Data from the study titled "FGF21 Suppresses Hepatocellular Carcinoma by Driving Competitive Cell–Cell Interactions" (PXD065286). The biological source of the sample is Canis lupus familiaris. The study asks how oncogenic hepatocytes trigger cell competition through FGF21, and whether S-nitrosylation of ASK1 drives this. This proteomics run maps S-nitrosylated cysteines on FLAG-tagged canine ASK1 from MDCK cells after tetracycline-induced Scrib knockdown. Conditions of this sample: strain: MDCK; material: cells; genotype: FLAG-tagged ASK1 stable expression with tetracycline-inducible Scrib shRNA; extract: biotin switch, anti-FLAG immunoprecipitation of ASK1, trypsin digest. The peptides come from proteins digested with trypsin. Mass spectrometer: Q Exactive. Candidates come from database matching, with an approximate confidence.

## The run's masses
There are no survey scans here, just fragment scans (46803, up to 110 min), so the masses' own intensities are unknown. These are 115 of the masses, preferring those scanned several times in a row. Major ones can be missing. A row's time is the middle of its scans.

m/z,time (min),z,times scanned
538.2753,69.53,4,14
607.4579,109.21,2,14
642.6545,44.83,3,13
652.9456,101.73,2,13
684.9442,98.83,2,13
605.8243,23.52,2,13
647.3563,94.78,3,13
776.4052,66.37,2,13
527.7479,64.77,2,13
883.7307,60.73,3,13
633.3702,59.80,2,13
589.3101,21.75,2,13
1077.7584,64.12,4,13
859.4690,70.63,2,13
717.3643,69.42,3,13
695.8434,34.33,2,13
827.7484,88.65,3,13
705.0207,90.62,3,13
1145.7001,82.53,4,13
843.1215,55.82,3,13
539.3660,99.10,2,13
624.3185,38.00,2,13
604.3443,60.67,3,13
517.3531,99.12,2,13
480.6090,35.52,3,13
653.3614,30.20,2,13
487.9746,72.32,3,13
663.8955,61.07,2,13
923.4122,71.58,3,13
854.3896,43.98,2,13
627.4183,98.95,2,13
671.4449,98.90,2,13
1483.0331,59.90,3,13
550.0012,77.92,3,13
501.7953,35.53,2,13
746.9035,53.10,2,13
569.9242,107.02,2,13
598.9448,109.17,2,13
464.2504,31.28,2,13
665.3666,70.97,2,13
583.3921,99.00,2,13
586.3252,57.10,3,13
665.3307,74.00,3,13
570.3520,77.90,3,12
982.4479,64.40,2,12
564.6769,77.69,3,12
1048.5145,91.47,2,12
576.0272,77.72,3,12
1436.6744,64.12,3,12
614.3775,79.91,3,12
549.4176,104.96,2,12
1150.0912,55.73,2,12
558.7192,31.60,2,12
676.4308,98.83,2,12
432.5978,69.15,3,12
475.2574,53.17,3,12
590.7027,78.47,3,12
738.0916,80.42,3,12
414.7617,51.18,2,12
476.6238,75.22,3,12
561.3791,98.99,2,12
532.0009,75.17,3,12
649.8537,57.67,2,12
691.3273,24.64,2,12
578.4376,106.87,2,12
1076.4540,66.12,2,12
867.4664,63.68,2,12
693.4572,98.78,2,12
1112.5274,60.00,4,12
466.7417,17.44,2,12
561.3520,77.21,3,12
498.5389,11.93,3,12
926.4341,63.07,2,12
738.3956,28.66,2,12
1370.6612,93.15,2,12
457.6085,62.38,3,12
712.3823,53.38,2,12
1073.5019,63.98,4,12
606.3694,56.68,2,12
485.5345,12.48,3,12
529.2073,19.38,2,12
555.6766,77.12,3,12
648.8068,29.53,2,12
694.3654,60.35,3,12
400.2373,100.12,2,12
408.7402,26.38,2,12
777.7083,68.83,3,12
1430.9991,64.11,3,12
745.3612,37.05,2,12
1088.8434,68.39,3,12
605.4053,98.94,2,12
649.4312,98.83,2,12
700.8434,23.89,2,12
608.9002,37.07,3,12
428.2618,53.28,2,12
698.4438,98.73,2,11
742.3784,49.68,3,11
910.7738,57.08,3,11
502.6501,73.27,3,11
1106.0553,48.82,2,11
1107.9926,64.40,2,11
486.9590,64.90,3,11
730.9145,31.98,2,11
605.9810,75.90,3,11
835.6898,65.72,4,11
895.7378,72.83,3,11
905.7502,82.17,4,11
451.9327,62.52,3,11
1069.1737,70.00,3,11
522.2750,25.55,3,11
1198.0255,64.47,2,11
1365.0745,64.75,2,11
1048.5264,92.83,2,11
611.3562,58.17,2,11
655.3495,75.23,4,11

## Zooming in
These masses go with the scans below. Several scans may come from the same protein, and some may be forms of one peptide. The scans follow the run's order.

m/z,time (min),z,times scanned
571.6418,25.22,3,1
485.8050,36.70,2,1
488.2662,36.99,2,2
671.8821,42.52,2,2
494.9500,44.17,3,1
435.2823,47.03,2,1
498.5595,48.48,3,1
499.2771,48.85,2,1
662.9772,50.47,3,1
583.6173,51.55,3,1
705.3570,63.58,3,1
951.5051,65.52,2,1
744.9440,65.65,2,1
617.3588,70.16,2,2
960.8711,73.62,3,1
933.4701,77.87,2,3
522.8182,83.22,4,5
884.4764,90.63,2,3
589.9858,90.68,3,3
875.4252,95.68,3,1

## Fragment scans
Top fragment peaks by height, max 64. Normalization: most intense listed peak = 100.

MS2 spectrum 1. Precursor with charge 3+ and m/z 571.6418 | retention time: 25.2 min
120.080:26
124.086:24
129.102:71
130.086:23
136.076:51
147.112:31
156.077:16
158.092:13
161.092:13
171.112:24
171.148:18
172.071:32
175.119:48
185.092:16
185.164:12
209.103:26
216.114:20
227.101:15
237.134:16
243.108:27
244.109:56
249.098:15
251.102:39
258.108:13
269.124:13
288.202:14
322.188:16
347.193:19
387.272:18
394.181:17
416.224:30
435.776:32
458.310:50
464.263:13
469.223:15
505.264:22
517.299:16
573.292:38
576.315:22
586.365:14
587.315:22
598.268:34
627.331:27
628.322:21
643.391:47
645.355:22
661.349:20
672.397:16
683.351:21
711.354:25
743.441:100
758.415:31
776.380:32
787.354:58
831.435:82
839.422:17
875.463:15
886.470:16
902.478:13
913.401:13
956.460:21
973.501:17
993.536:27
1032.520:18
Proposed sequence: VVQHYISQDGQAVIR
Assignment confidence: very high, 99%
Source protein: Vacuolar protein sorting 13 homolog B (VPS13B, A0A8C0SL38)
Peak identities: imm(Y) 136.076 | y1-NH3 158.092 | a2 171.148 | y1 175.119 | y2 288.202 | y3 387.272 | y4 458.310 | b4 464.263 | y5 586.365 | b5 627.331 | y6 643.391 | y7 758.415 | y8 886.470 | y9 973.501

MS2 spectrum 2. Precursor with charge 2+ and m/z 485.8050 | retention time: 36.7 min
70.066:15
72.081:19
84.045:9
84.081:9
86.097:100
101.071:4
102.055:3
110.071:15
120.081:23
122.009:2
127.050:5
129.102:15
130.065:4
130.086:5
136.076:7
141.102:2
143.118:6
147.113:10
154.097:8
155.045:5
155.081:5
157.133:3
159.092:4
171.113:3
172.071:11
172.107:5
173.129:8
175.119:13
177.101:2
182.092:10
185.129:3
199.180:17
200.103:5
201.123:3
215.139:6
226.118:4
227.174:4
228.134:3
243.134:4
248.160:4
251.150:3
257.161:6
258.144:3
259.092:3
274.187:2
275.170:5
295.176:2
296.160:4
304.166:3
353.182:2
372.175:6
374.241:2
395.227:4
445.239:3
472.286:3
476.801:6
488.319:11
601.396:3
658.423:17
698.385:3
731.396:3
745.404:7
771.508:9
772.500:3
Proposed sequence: QALGITIVR
Assignment confidence: very high, 99%
Source protein: Vacuolar protein sorting 13 homolog B (VPS13B, A0A8C0SL38)
Peak identities: imm(V) 72.081 | imm(Q-NH3) 84.045 | imm(L/I) 86.097 | a1 101.071 | int(LG-CO) 143.118 | int(AL-CO) 157.133 | int(LG) 171.113 | a2 172.107 | y1 175.119 | b2-H2O 182.092 | int(AL) 185.129 | b2 200.103 | int(IT) 215.139 | y2-NH3 257.161 | y2 274.187 | b3-H2O 295.176 | b3-NH3 296.160 | b4-NH3 353.182 | precursor-H2O 2+ 476.801 | y4 488.319 | y5 601.396 | y6 658.423 | y7 771.508

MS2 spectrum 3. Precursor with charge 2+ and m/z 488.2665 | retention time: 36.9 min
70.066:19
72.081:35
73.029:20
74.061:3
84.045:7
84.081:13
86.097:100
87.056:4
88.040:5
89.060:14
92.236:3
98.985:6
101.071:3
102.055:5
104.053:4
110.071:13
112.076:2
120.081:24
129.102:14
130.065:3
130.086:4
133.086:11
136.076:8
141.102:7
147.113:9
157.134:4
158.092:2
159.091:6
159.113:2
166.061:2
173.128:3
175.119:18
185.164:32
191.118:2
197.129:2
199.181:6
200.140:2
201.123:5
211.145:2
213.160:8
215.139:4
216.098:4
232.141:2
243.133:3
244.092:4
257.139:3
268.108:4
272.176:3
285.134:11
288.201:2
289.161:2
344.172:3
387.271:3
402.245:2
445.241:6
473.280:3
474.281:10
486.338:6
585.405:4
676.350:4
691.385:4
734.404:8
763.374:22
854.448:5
Proposed sequence: LVSSDLWR
Assignment confidence: high, 90%
Source protein: Vacuolar protein sorting 13 homolog B (VPS13B, A0A8C0SL38)
Peak identities: imm(V) 72.081 | imm(L/I) 86.097 | imm(D) 88.040 | y1-NH3 158.092 | imm(W) 159.091 | y1 175.119 | a2 185.164 | b2 213.160 | y2-NH3 344.172 | y3 474.281 | y6 763.374

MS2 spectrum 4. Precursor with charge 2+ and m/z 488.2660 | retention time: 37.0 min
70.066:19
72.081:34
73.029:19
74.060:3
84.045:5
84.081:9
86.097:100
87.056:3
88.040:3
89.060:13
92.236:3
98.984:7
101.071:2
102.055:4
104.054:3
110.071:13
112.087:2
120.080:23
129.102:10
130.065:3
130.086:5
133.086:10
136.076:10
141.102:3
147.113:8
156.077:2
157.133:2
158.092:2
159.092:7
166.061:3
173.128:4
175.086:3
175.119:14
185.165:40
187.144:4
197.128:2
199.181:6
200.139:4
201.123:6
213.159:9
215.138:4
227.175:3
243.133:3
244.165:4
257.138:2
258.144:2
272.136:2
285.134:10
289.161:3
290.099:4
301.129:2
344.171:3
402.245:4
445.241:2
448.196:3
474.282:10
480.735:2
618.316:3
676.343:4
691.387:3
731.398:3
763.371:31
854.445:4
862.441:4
Same precursor as scan 3 and at about the same time. Recurring here: scan 3's b2, y1, y3 and y6.
Proposed sequence: LVSSDLWR
Assignment confidence: very high, 99%
Source protein: Vacuolar protein sorting 13 homolog B (VPS13B, A0A8C0SL38)
Peak identities: imm(V) 72.081 | imm(L/I) 86.097 | imm(D) 88.040 | imm(R-NH3) 112.087 | y1-NH3 158.092 | imm(W) 159.092 | y1 175.119 | a2 185.165 | b2 213.159 | int(SSD) 290.099 | y2-NH3 344.171 | y3 474.282 | y5 676.343 | y6 763.371 | y7 862.441

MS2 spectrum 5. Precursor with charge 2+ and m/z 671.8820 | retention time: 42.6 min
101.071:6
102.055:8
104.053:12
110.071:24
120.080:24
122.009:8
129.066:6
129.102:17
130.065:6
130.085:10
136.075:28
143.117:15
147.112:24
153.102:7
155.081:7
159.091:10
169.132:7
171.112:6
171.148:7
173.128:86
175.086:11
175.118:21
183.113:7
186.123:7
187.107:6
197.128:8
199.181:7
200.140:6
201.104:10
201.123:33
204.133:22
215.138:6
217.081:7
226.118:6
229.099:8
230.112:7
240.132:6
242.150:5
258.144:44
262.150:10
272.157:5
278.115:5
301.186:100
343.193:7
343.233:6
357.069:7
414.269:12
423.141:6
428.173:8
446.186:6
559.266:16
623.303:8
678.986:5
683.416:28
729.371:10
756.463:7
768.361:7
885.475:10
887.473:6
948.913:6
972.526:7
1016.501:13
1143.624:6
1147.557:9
Proposed sequence: SLGLSETQIIPGK
Assignment confidence: very high, 99%
Source protein: Vacuolar protein sorting 13 homolog B (VPS13B, A0A8C0SL38)
Peak identities: imm(Q) 101.071 | imm(E) 102.055 | y1-H2O 129.102 | y1-NH3 130.085 | int(LG-CO) 143.117 | y1 147.112 | int(PG) 155.081 | int(LG) 171.112 | a2 173.128 | b2-H2O 183.113 | y2-H2O 186.123 | y2-NH3 187.107 | b2 201.123 | y2 204.133 | int(SE) 217.081 | int(TQ) 230.112 | b3-H2O 240.132 | int(QI) 242.150 | b3 258.144 | y3 301.186 | int(TQI) 343.193 | y4 414.269 | int(SETQ) 446.186 | y7 756.463 | y9 972.526

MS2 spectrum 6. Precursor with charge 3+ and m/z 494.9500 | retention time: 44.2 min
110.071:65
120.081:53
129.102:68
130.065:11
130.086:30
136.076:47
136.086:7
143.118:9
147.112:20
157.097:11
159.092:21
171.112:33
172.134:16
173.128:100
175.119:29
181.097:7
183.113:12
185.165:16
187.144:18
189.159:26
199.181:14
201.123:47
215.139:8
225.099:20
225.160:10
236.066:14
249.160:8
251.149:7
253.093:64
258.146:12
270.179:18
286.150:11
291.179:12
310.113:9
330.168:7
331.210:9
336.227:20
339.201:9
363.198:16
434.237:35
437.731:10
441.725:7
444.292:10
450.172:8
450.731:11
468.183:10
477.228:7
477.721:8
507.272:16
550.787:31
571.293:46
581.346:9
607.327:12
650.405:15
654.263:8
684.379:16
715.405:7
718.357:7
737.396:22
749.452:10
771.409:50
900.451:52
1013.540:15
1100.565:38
Proposed sequence: IGVISLESLHASTR
Assignment confidence: high, 90%
Source protein: Vacuolar protein sorting 13 homolog B (VPS13B, A0A8C0SL38)
Peak identities: imm(H) 110.071 | a2 143.118 | b2 171.112 | y1 175.119 | b3 270.179 | y5 2+ 286.150 | int(SLE) 330.168 | y3 363.198 | y4 434.237 | y8-H2O 2+ 441.725 | y8 2+ 450.731 | y9 2+ 507.272 | y10 2+ 550.787 | y5 571.293 | y11 2+ 607.327 | y6 684.379 | y7 771.409 | y8 900.451 | y9 1013.540 | y10 1100.565

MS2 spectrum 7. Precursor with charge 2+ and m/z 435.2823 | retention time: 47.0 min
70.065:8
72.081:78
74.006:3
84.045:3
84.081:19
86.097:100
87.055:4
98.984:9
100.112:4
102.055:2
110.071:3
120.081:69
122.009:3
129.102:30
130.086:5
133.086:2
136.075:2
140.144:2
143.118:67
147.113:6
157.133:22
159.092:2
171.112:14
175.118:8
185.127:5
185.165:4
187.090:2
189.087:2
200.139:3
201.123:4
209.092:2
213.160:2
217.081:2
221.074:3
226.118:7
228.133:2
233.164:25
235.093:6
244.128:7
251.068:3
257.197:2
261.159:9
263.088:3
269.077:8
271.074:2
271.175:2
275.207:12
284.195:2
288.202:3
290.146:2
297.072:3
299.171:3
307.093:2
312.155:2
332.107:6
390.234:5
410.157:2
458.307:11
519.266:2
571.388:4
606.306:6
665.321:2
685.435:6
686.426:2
Proposed sequence: ALNLGILR
Assignment confidence: high, 95%
Source protein: Vacuolar protein sorting 13 homolog B (VPS13B, A0A8C0SL38)
Peak identities: imm(L/I) 86.097 | imm(N) 87.055 | a2 157.133 | y1 175.118 | b2 185.127 | a3 271.175 | int(LGI) 284.195 | y2 288.202 | b3 299.171 | y4 458.307 | y5 571.388 | y6 685.435

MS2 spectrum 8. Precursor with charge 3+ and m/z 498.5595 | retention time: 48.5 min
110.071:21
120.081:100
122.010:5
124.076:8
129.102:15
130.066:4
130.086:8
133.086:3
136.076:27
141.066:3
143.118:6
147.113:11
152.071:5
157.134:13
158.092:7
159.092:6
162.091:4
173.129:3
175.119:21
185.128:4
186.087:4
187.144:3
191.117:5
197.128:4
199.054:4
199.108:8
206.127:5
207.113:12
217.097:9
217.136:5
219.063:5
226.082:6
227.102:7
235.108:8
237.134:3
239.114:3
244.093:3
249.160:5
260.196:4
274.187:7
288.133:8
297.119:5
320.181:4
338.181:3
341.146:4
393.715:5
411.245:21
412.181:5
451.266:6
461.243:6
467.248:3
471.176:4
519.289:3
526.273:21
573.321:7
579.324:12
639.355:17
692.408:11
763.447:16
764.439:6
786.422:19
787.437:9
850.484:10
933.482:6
Proposed sequence: C[+45.9877]PENAFFLDHVR
Assignment confidence: high, 90%
Source protein: Unconventional myosin-Ic (MYO1C, A0A8I3RXY6)
Peak identities: imm(H) 110.071 | imm(F) 120.081 | a1 122.010 | y1-NH3 158.092 | y1 175.119 | int(NA) 186.087 | int(PE-CO) 199.108 | y3 2+ 206.127 | a2 219.063 | int(EN-H2O) 226.082 | int(PE) 227.102 | int(HV) 237.134 | int(EN) 244.093 | y2 274.187 | y5 2+ 320.181 | int(PEN) 341.146 | y6 2+ 393.715 | y3 411.245 | int(PENA) 412.181 | y7 2+ 467.248 | y4 526.273 | y5 639.355 | y6 786.422 | y7 933.482

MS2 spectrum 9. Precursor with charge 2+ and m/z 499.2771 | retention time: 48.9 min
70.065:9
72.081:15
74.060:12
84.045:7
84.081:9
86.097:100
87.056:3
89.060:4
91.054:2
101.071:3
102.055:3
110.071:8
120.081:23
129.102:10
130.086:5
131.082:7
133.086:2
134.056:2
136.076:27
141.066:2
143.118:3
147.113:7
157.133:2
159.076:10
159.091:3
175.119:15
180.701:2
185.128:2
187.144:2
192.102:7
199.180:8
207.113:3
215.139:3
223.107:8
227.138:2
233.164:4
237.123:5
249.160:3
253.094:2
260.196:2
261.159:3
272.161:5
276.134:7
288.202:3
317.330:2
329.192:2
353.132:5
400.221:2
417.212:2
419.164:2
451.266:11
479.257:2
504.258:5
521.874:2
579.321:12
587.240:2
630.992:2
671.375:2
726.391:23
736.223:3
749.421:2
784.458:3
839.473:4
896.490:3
Proposed sequence: TGLFQYIR
Assignment confidence: very high, 99%
Source protein: Vacuolar protein sorting 13 homolog B (VPS13B, A0A8C0SL38)
Peak identities: a1 74.060 | imm(Q-NH3) 84.045 | imm(L/I) 86.097 | imm(Q) 101.071 | imm(F) 120.081 | a2 131.082 | imm(Y) 136.076 | b2-H2O 141.066 | b2 159.076 | y1 175.119 | int(LF-CO) 233.164 | int(LF) 261.159 | b3 272.161 | int(FQ) 276.134 | y2 288.202 | y3 451.266 | y4 579.321 | y5 726.391 | y6 839.473 | y7 896.490

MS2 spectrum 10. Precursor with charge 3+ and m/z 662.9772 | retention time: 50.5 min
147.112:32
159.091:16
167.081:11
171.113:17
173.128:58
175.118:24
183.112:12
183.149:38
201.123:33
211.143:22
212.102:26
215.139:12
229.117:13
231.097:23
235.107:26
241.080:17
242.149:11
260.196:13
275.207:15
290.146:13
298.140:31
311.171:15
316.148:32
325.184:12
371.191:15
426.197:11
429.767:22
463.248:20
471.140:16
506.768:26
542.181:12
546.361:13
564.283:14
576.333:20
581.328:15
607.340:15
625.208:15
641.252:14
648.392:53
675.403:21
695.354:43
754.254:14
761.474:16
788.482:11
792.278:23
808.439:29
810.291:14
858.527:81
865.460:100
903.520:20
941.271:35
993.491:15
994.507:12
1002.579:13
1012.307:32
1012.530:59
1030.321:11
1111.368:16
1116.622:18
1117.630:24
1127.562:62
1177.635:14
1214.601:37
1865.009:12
Proposed sequence: EEDDPSHC[+45.9877]AVPISTSLIK
Assignment confidence: high, 90%
Source protein: Vacuolar protein sorting 13 homolog B (VPS13B, A0A8C0SL38)
Peak identities: y1 147.112 | a2 231.097 | b2-H2O 241.080 | y2 260.196 | y8 2+ 429.767 | int(PSHC[+45.9877]A) 542.181 | int(PSHC[+45.9877]AV) 641.252 | y6 648.392 | y7 761.474 | b7-H2O 792.278 | b7 810.291 | y8 858.527 | b8-H2O 941.271 | b9-H2O 1012.307 | b9 1030.321 | y11 1177.635

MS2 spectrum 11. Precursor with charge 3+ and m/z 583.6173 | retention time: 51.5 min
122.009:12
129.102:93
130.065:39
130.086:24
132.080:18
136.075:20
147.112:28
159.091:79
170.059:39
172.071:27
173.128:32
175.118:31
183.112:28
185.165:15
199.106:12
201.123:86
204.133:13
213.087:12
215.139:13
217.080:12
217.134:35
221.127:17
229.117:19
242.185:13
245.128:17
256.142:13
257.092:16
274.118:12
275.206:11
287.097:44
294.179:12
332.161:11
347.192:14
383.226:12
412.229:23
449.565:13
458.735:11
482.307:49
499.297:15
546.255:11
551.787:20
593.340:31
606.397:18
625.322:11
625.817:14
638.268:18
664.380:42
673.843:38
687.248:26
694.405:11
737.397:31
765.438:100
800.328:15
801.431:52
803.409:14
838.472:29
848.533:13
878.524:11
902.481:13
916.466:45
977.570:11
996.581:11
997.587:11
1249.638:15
Proposed sequence: WSEPFSVDHAGTFIR
Assignment confidence: very high, 99%
Source protein: Vacuolar protein sorting 13 homolog B (VPS13B, A0A8C0SL38)
Peak identities: imm(W) 159.091 | y1 175.118 | b2 274.118 | int(PFS) 332.161 | y12 3+ 449.565 | y8 2+ 458.735 | int(PFSVD) 546.255 | y10 2+ 551.787 | y5 593.340 | y11 2+ 625.322 | y6 664.380 | y12 2+ 673.843 | y7 801.431 | y8 916.466 | y11 1249.638

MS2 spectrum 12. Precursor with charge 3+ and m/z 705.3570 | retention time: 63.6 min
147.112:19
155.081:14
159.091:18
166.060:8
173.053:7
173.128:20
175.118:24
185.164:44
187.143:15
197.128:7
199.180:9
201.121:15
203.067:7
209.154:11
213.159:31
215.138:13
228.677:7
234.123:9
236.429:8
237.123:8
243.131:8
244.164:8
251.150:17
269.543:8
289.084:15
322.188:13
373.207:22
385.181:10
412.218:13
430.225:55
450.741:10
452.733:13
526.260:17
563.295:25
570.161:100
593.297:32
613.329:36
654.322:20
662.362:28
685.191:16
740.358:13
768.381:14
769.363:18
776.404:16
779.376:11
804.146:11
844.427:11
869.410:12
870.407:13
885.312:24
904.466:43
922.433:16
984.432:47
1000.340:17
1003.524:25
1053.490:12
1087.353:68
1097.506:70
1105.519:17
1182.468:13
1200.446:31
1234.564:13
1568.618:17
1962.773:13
Proposed sequence: IHPGGTVNQILDEFYGPEK
Assignment confidence: very high, 99%
Source protein: Vacuolar protein sorting 13 homolog B (VPS13B, A0A8C0SL38)
Peak identities: y1 147.112 | b2 251.150 | y3 373.207 | y4-H2O 412.218 | y4 430.225 | b9 2+ 452.733 | int(PGGTVN) 526.260 | b6 563.295 | y5 593.297 | b7 662.362 | y6 740.358 | b8 776.404 | y7 869.410 | y7 M+1 870.407 | b9 904.466 | y8 984.432 | y9 1097.506

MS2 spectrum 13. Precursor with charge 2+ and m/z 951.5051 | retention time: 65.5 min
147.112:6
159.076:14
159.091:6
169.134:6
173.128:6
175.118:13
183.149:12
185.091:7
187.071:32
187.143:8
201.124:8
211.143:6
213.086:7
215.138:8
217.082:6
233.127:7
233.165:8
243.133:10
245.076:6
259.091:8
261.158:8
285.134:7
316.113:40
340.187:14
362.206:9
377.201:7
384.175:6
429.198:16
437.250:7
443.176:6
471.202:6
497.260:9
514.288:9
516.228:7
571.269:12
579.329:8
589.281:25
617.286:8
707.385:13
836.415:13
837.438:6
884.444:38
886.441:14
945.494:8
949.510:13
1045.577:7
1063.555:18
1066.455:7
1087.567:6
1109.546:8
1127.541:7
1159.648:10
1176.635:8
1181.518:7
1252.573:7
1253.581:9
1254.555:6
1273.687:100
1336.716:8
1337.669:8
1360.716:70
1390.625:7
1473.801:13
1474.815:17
Proposed sequence: GEELLSPLNLEQAAYVR
Assignment confidence: very high, 99%
Source protein: Unconventional myosin-Ic (MYO1C, A0A8I3RXY6)
Peak identities: a2 159.076 | int(LS-CO) 173.128 | y1 175.118 | int(PL-CO) 183.149 | int(SP) 185.091 | b2 187.071 | int(LS) 201.124 | int(PL) 211.143 | int(EL-CO) 215.138 | int(EL) 243.133 | int(EE) 259.091 | b3 316.113 | b4 429.198 | y3 437.250 | y5 579.329 | y6 707.385 | y8 949.510 | y9 1063.555 | y10 1176.635 | y11 1273.687 | y12 1360.716 | y13 1473.801 | y13 M+1 1474.815

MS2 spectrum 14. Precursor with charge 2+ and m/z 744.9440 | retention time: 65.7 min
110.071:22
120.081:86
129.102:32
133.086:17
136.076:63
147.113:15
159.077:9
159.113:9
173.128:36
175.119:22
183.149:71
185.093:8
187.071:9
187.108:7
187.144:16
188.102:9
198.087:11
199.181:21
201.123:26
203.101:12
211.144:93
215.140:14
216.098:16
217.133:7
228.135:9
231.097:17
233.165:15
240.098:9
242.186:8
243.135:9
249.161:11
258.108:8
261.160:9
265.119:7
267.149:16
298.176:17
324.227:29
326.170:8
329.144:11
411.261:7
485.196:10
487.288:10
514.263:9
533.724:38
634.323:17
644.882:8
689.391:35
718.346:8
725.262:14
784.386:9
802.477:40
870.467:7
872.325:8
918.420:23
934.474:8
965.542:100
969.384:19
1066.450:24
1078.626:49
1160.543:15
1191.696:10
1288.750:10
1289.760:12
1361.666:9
Proposed sequence: SLPLIYINTSVIR
Assignment confidence: very high, 99%
Source protein: Vacuolar protein sorting 13 homolog B (VPS13B, A0A8C0SL38)
Peak identities: imm(Y) 136.076 | a2 173.128 | y1 175.119 | b2 201.123 | b3 298.176 | int(LPL) 324.227 | b4 411.261 | int(PLIY) 487.288 | y11 2+ 644.882 | y6 689.391 | y7 802.477 | y8 965.542 | y9 1078.626 | y10 1191.696 | y11 1288.750 | y11 M+1 1289.760

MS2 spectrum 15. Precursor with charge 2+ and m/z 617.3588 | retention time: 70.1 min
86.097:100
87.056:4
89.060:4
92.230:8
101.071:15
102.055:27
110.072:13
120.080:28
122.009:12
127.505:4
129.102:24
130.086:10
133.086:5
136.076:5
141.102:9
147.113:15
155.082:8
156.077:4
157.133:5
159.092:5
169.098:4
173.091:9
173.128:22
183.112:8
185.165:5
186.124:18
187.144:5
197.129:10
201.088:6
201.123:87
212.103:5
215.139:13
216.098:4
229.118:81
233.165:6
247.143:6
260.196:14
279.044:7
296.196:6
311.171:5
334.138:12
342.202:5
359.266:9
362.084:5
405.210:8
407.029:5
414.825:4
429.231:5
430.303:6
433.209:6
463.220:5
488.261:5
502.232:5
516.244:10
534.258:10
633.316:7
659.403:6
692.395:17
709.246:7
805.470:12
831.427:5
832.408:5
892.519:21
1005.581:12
Proposed sequence: VEISIFDAVLK
Assignment confidence: very high, 99%
Source protein: Vacuolar protein sorting 13 homolog B (VPS13B, A0A8C0SL38)
Peak identities: imm(L/I) 86.097 | imm(E) 102.055 | imm(F) 120.080 | y1-H2O 129.102 | y1-NH3 130.086 | y1 147.113 | a2 201.123 | b2 229.118 | y2 260.196 | int(FDA) 334.138 | b3 342.202 | y3 359.266 | b4 429.231 | y4 430.303 | int(FDAV) 433.209 | int(SIFD) 463.220 | y6 692.395 | y7 805.470 | y8 892.519 | y9 1005.581

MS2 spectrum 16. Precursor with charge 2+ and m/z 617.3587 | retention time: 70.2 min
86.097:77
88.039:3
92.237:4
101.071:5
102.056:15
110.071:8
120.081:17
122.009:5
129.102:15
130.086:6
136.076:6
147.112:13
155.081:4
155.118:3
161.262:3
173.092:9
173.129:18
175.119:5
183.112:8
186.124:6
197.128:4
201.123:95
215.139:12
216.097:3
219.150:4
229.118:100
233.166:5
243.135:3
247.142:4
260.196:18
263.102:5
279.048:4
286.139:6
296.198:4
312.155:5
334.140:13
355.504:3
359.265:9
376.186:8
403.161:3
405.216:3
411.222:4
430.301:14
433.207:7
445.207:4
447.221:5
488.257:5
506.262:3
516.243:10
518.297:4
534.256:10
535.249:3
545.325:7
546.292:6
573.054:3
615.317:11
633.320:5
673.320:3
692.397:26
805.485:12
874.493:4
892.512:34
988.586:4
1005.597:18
The same precursor as scan 15 and at about the same time. Recurring here: that scan's y1, y2, y3, y4, y6, y7, y8 and y9.
Proposed sequence: VEISIFDAVLK
Assignment confidence: very high, 99%
Source protein: Vacuolar protein sorting 13 homolog B (VPS13B, A0A8C0SL38)
Peak identities: imm(L/I) 86.097 | imm(D) 88.039 | imm(E) 102.056 | imm(F) 120.081 | y1-H2O 129.102 | y1-NH3 130.086 | y1 147.112 | a2 201.123 | int(EI-CO) 215.139 | b2 229.118 | int(EI) 243.135 | y2 260.196 | int(FD) 263.102 | int(DAV) 286.139 | int(FDA) 334.140 | y3 359.265 | int(IFD) 376.186 | b4-H2O 411.222 | y4 430.301 | int(FDAV) 433.207 | int(IFDA) 447.221 | y5 545.325 | y6 692.397 | y7 805.485 | y8-H2O 874.493 | y8 892.512 | y9 1005.597

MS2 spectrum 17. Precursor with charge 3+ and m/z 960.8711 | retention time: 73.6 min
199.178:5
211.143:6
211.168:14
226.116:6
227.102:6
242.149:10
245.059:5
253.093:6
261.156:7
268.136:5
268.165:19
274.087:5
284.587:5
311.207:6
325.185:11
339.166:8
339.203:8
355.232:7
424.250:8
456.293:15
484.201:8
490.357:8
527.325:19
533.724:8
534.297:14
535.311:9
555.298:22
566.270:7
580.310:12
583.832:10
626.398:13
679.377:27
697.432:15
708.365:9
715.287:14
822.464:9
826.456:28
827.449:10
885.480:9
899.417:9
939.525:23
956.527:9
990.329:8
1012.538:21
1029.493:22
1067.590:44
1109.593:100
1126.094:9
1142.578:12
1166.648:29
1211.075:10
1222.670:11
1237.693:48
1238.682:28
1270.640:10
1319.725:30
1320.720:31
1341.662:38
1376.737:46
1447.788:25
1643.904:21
Proposed sequence: LTLDHVFLQVAPVAGPLPGEEAVAAPLR
Assignment confidence: very high, 99%
Source protein: Vacuolar protein sorting 13 homolog B (VPS13B, A0A8C0SL38)
Peak identities: int(PL) 211.143 | int(AGP) 226.116 | int(LQ) 242.149 | int(DH) 253.093 | int(VAP) 268.165 | int(PVAG) 325.185 | int(APVA) 339.203 | y4 456.293 | int(PGEEA) 484.201 | y5 527.325 | b9 2+ 534.297 | y11 2+ 555.298 | b5 580.310 | b10 2+ 583.832 | y6 626.398 | b6 679.377 | y7 697.432 | y17 2+ 822.464 | b7 826.456 | b8 939.525 | y10 1012.538 | b9 1067.590 | y11 1109.593 | b10 1166.648 | y12 1222.670 | b11 1237.693 | y13 1319.725 | y13 M+1 1320.720 | y14 1376.737 | y15 1447.788 | y17 1643.904

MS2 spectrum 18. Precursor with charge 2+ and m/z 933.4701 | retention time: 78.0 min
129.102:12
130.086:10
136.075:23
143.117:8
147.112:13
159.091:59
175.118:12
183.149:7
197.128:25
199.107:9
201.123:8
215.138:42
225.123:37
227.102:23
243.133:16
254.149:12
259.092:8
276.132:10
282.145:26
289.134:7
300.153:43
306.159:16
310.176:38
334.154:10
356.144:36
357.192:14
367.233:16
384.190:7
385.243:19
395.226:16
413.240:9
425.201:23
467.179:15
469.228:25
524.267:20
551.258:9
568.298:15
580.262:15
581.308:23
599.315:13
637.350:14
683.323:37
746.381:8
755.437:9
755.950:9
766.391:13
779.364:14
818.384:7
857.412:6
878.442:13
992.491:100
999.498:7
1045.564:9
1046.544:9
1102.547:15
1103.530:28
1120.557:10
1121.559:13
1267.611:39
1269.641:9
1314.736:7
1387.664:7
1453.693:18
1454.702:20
Proposed sequence: EIGLWFQPEELVDYK
Assignment confidence: very high, 99%
Source protein: Nucleoside diphosphate kinase A (NME1, Q50KA9)
Peak identities: y1-H2O 129.102 | y1-NH3 130.086 | imm(Y) 136.075 | y1 147.112 | imm(W) 159.091 | int(PE-CO) 199.107 | a2 215.138 | b2-H2O 225.123 | int(PE) 227.102 | b2 243.133 | int(EE) 259.092 | int(FQ) 276.132 | b3-H2O 282.145 | b3 300.153 | int(WF-CO) 306.159 | y2 310.176 | int(WF) 334.154 | int(PEE) 356.144 | int(GLW) 357.192 | a4 385.243 | b4-H2O 395.226 | b4 413.240 | y3 425.201 | int(PEEL) 469.228 | y4 524.267 | int(PEELV) 568.298 | b5-H2O 581.308 | b5 599.315 | y5 637.350 | int(PEELVD) 683.323 | b6 746.381 | y6 766.391 | b7-NH3 857.412 | y8 992.491 | y9-H2O 1102.547 | y9-NH3 1103.530 | y9 1120.557 | y9 M+1 1121.559 | y10 1267.611 | y11 1453.693 | y11 M+1 1454.702

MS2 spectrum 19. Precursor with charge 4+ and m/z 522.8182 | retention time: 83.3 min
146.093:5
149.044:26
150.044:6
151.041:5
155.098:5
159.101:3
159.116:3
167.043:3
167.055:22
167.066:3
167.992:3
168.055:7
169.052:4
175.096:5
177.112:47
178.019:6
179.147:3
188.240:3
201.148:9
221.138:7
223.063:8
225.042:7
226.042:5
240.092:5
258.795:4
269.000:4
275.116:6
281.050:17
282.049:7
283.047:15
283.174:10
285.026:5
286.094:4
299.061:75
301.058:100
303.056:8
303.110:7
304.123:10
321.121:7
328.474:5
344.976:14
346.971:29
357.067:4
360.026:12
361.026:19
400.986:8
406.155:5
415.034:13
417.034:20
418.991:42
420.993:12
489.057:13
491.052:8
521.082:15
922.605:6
Proposed sequence: unassigned

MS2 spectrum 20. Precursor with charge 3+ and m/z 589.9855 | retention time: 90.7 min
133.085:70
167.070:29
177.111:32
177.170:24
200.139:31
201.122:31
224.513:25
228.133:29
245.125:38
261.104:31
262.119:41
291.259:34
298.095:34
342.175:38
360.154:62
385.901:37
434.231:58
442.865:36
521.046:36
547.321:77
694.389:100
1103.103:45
Proposed sequence: NLNFIPFDIFITASR
Assignment confidence: high, 90%
Source protein: Vacuolar protein sorting 13 homolog B (VPS13B, A0A8C0SL38)
Peak identities: a2 200.139 | b2 228.133 | y2-NH3 245.125 | b3 342.175 | int(PFD) 360.154 | y4 434.231 | y5 547.321 | y6 694.389

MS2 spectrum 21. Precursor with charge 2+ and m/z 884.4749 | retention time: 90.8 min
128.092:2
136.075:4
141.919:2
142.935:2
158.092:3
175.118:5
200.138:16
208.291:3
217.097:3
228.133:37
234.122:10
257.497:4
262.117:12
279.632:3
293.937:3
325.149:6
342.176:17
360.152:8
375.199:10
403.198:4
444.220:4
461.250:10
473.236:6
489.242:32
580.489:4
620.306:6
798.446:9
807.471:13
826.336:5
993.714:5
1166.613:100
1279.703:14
Proposed sequence: NLNFIPFDIFITASR
Assignment confidence: high, 90%
Source protein: Vacuolar protein sorting 13 homolog B (VPS13B, A0A8C0SL38)
Peak identities: y1-NH3 158.092 | y1 175.118 | a2 200.138 | b2 228.133 | int(NF-CO) 234.122 | int(NF) 262.117 | b3-NH3 325.149 | b3 342.176 | int(PFD) 360.152 | int(LNF) 375.199 | a4 461.250 | int(IPFD) 473.236 | b4 489.242 | int(PFDIF) 620.306 | y7 807.471 | y10 1166.613 | y11 1279.703

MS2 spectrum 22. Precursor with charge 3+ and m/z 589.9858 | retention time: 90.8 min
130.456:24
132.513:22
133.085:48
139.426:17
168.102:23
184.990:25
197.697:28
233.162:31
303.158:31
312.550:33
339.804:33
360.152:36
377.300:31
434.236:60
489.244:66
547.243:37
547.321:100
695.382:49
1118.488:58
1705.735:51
Proposed sequence: NLNFIPFDIFITASR
Assignment confidence: low, 60%
Source protein: Vacuolar protein sorting 13 homolog B (VPS13B, A0A8C0SL38), if the peptide is right
Peak identities: int(PFD) 360.152 | y4 434.236 | b4 489.244 | y5 547.321

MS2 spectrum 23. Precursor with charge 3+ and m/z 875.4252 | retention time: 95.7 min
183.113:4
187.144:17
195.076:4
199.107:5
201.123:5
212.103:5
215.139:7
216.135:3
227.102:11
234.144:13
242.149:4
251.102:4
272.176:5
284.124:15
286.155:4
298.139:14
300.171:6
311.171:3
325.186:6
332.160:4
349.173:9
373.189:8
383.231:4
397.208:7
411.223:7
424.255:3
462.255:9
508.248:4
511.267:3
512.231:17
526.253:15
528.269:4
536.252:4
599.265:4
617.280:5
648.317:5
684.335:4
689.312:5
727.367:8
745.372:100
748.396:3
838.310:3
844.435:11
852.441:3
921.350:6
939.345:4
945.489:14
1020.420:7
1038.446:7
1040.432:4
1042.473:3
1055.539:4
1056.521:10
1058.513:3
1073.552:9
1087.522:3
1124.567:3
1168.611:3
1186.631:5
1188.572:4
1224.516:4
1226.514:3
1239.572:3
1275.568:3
Proposed sequence: TLPEALDYC[+45.9877]TVWLQTVPGEIDSK
Assignment confidence: high, 90%
Source protein: Vacuolar protein sorting 13 homolog B (VPS13B, A0A8C0SL38)
Peak identities: int(TV-H2O) 183.113 | a2 187.144 | int(PE-CO) 199.107 | int(TV) 201.123 | b2 215.139 | y2-H2O 216.135 | int(PE) 227.102 | y2 234.144 | int(LQ) 242.149 | int(WL-CO) 272.176 | int(PGE) 284.124 | int(VW) 286.155 | int(PEA) 298.139 | int(WL) 300.171 | y3 349.173 | y7 2+ 373.189 | int(PGEI) 397.208 | int(LPEA) 411.223 | y4 462.255 | int(PGEID) 512.231 | int(PEALD) 526.253 | y10-H2O 2+ 528.269 | int(PGEIDS) 599.265 | y6 648.317 | int(PEALDY) 689.312 | y7-H2O 727.367 | y7 745.372 | y8 844.435 | y9 945.489 | y10-H2O 1055.539 | y10-NH3 1056.521 | y10 1073.552 | y11-H2O 1168.611 | y11 1186.631

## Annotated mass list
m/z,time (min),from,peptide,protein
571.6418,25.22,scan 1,VVQHYISQDGQAVIR,VPS13B
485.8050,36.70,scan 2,QALGITIVR,VPS13B
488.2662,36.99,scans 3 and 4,LVSSDLWR,VPS13B
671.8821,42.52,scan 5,SLGLSETQIIPGK,VPS13B
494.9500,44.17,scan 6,IGVISLESLHASTR,VPS13B
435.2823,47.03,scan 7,ALNLGILR,VPS13B
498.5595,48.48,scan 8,C[+45.9877]PENAFFLDHVR,MYO1C
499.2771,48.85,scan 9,TGLFQYIR,VPS13B
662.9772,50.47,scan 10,EEDDPSHC[+45.9877]AVPISTSLIK,VPS13B
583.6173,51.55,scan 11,WSEPFSVDHAGTFIR,VPS13B
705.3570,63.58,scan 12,IHPGGTVNQILDEFYGPEK,VPS13B
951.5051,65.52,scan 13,GEELLSPLNLEQAAYVR,MYO1C
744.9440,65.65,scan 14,SLPLIYINTSVIR,VPS13B
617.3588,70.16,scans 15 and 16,VEISIFDAVLK,VPS13B
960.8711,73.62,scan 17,LTLDHVFLQVAPVAGPLPGEEAVAAPLR,VPS13B
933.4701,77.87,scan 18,EIGLWFQPEELVDYK,NME1
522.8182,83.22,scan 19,"likely an ethoxylated polymer, one of a series with steps of C2H4O",-
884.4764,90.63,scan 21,NLNFIPFDIFITASR,VPS13B
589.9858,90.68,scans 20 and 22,NLNFIPFDIFITASR,VPS13B
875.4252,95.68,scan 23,TLPEALDYC[+45.9877]TVWLQTVPGEIDSK,VPS13B

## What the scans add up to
- Scans 1, 2, 3, 4, 5, 6, 7, 9, 10, 11, 12, 14, 15, 16, 17, 20, 21 and 23: 15 peptides of Vacuolar protein sorting 13 homolog B (VPS13B, A0A8C0SL38). These scans cover residues 1543-1555, 1609-1616, 1831-1845, 1913-1926, 1931-1939, 1975-1985, 1999-2021, 2300-2307, 2416-2423, 2682-2696, 2741-2755, 2861-2873, 2896-2913, 2919-2937 and 3410-3437 of its 4019 residues. Scan 22 may belong here too.
- Scans 8 and 13: 2 peptides of Unconventional myosin-Ic (MYO1C, A0A8I3RXY6). These scans cover residues 343-359 and 844-855 of its 1105 residues.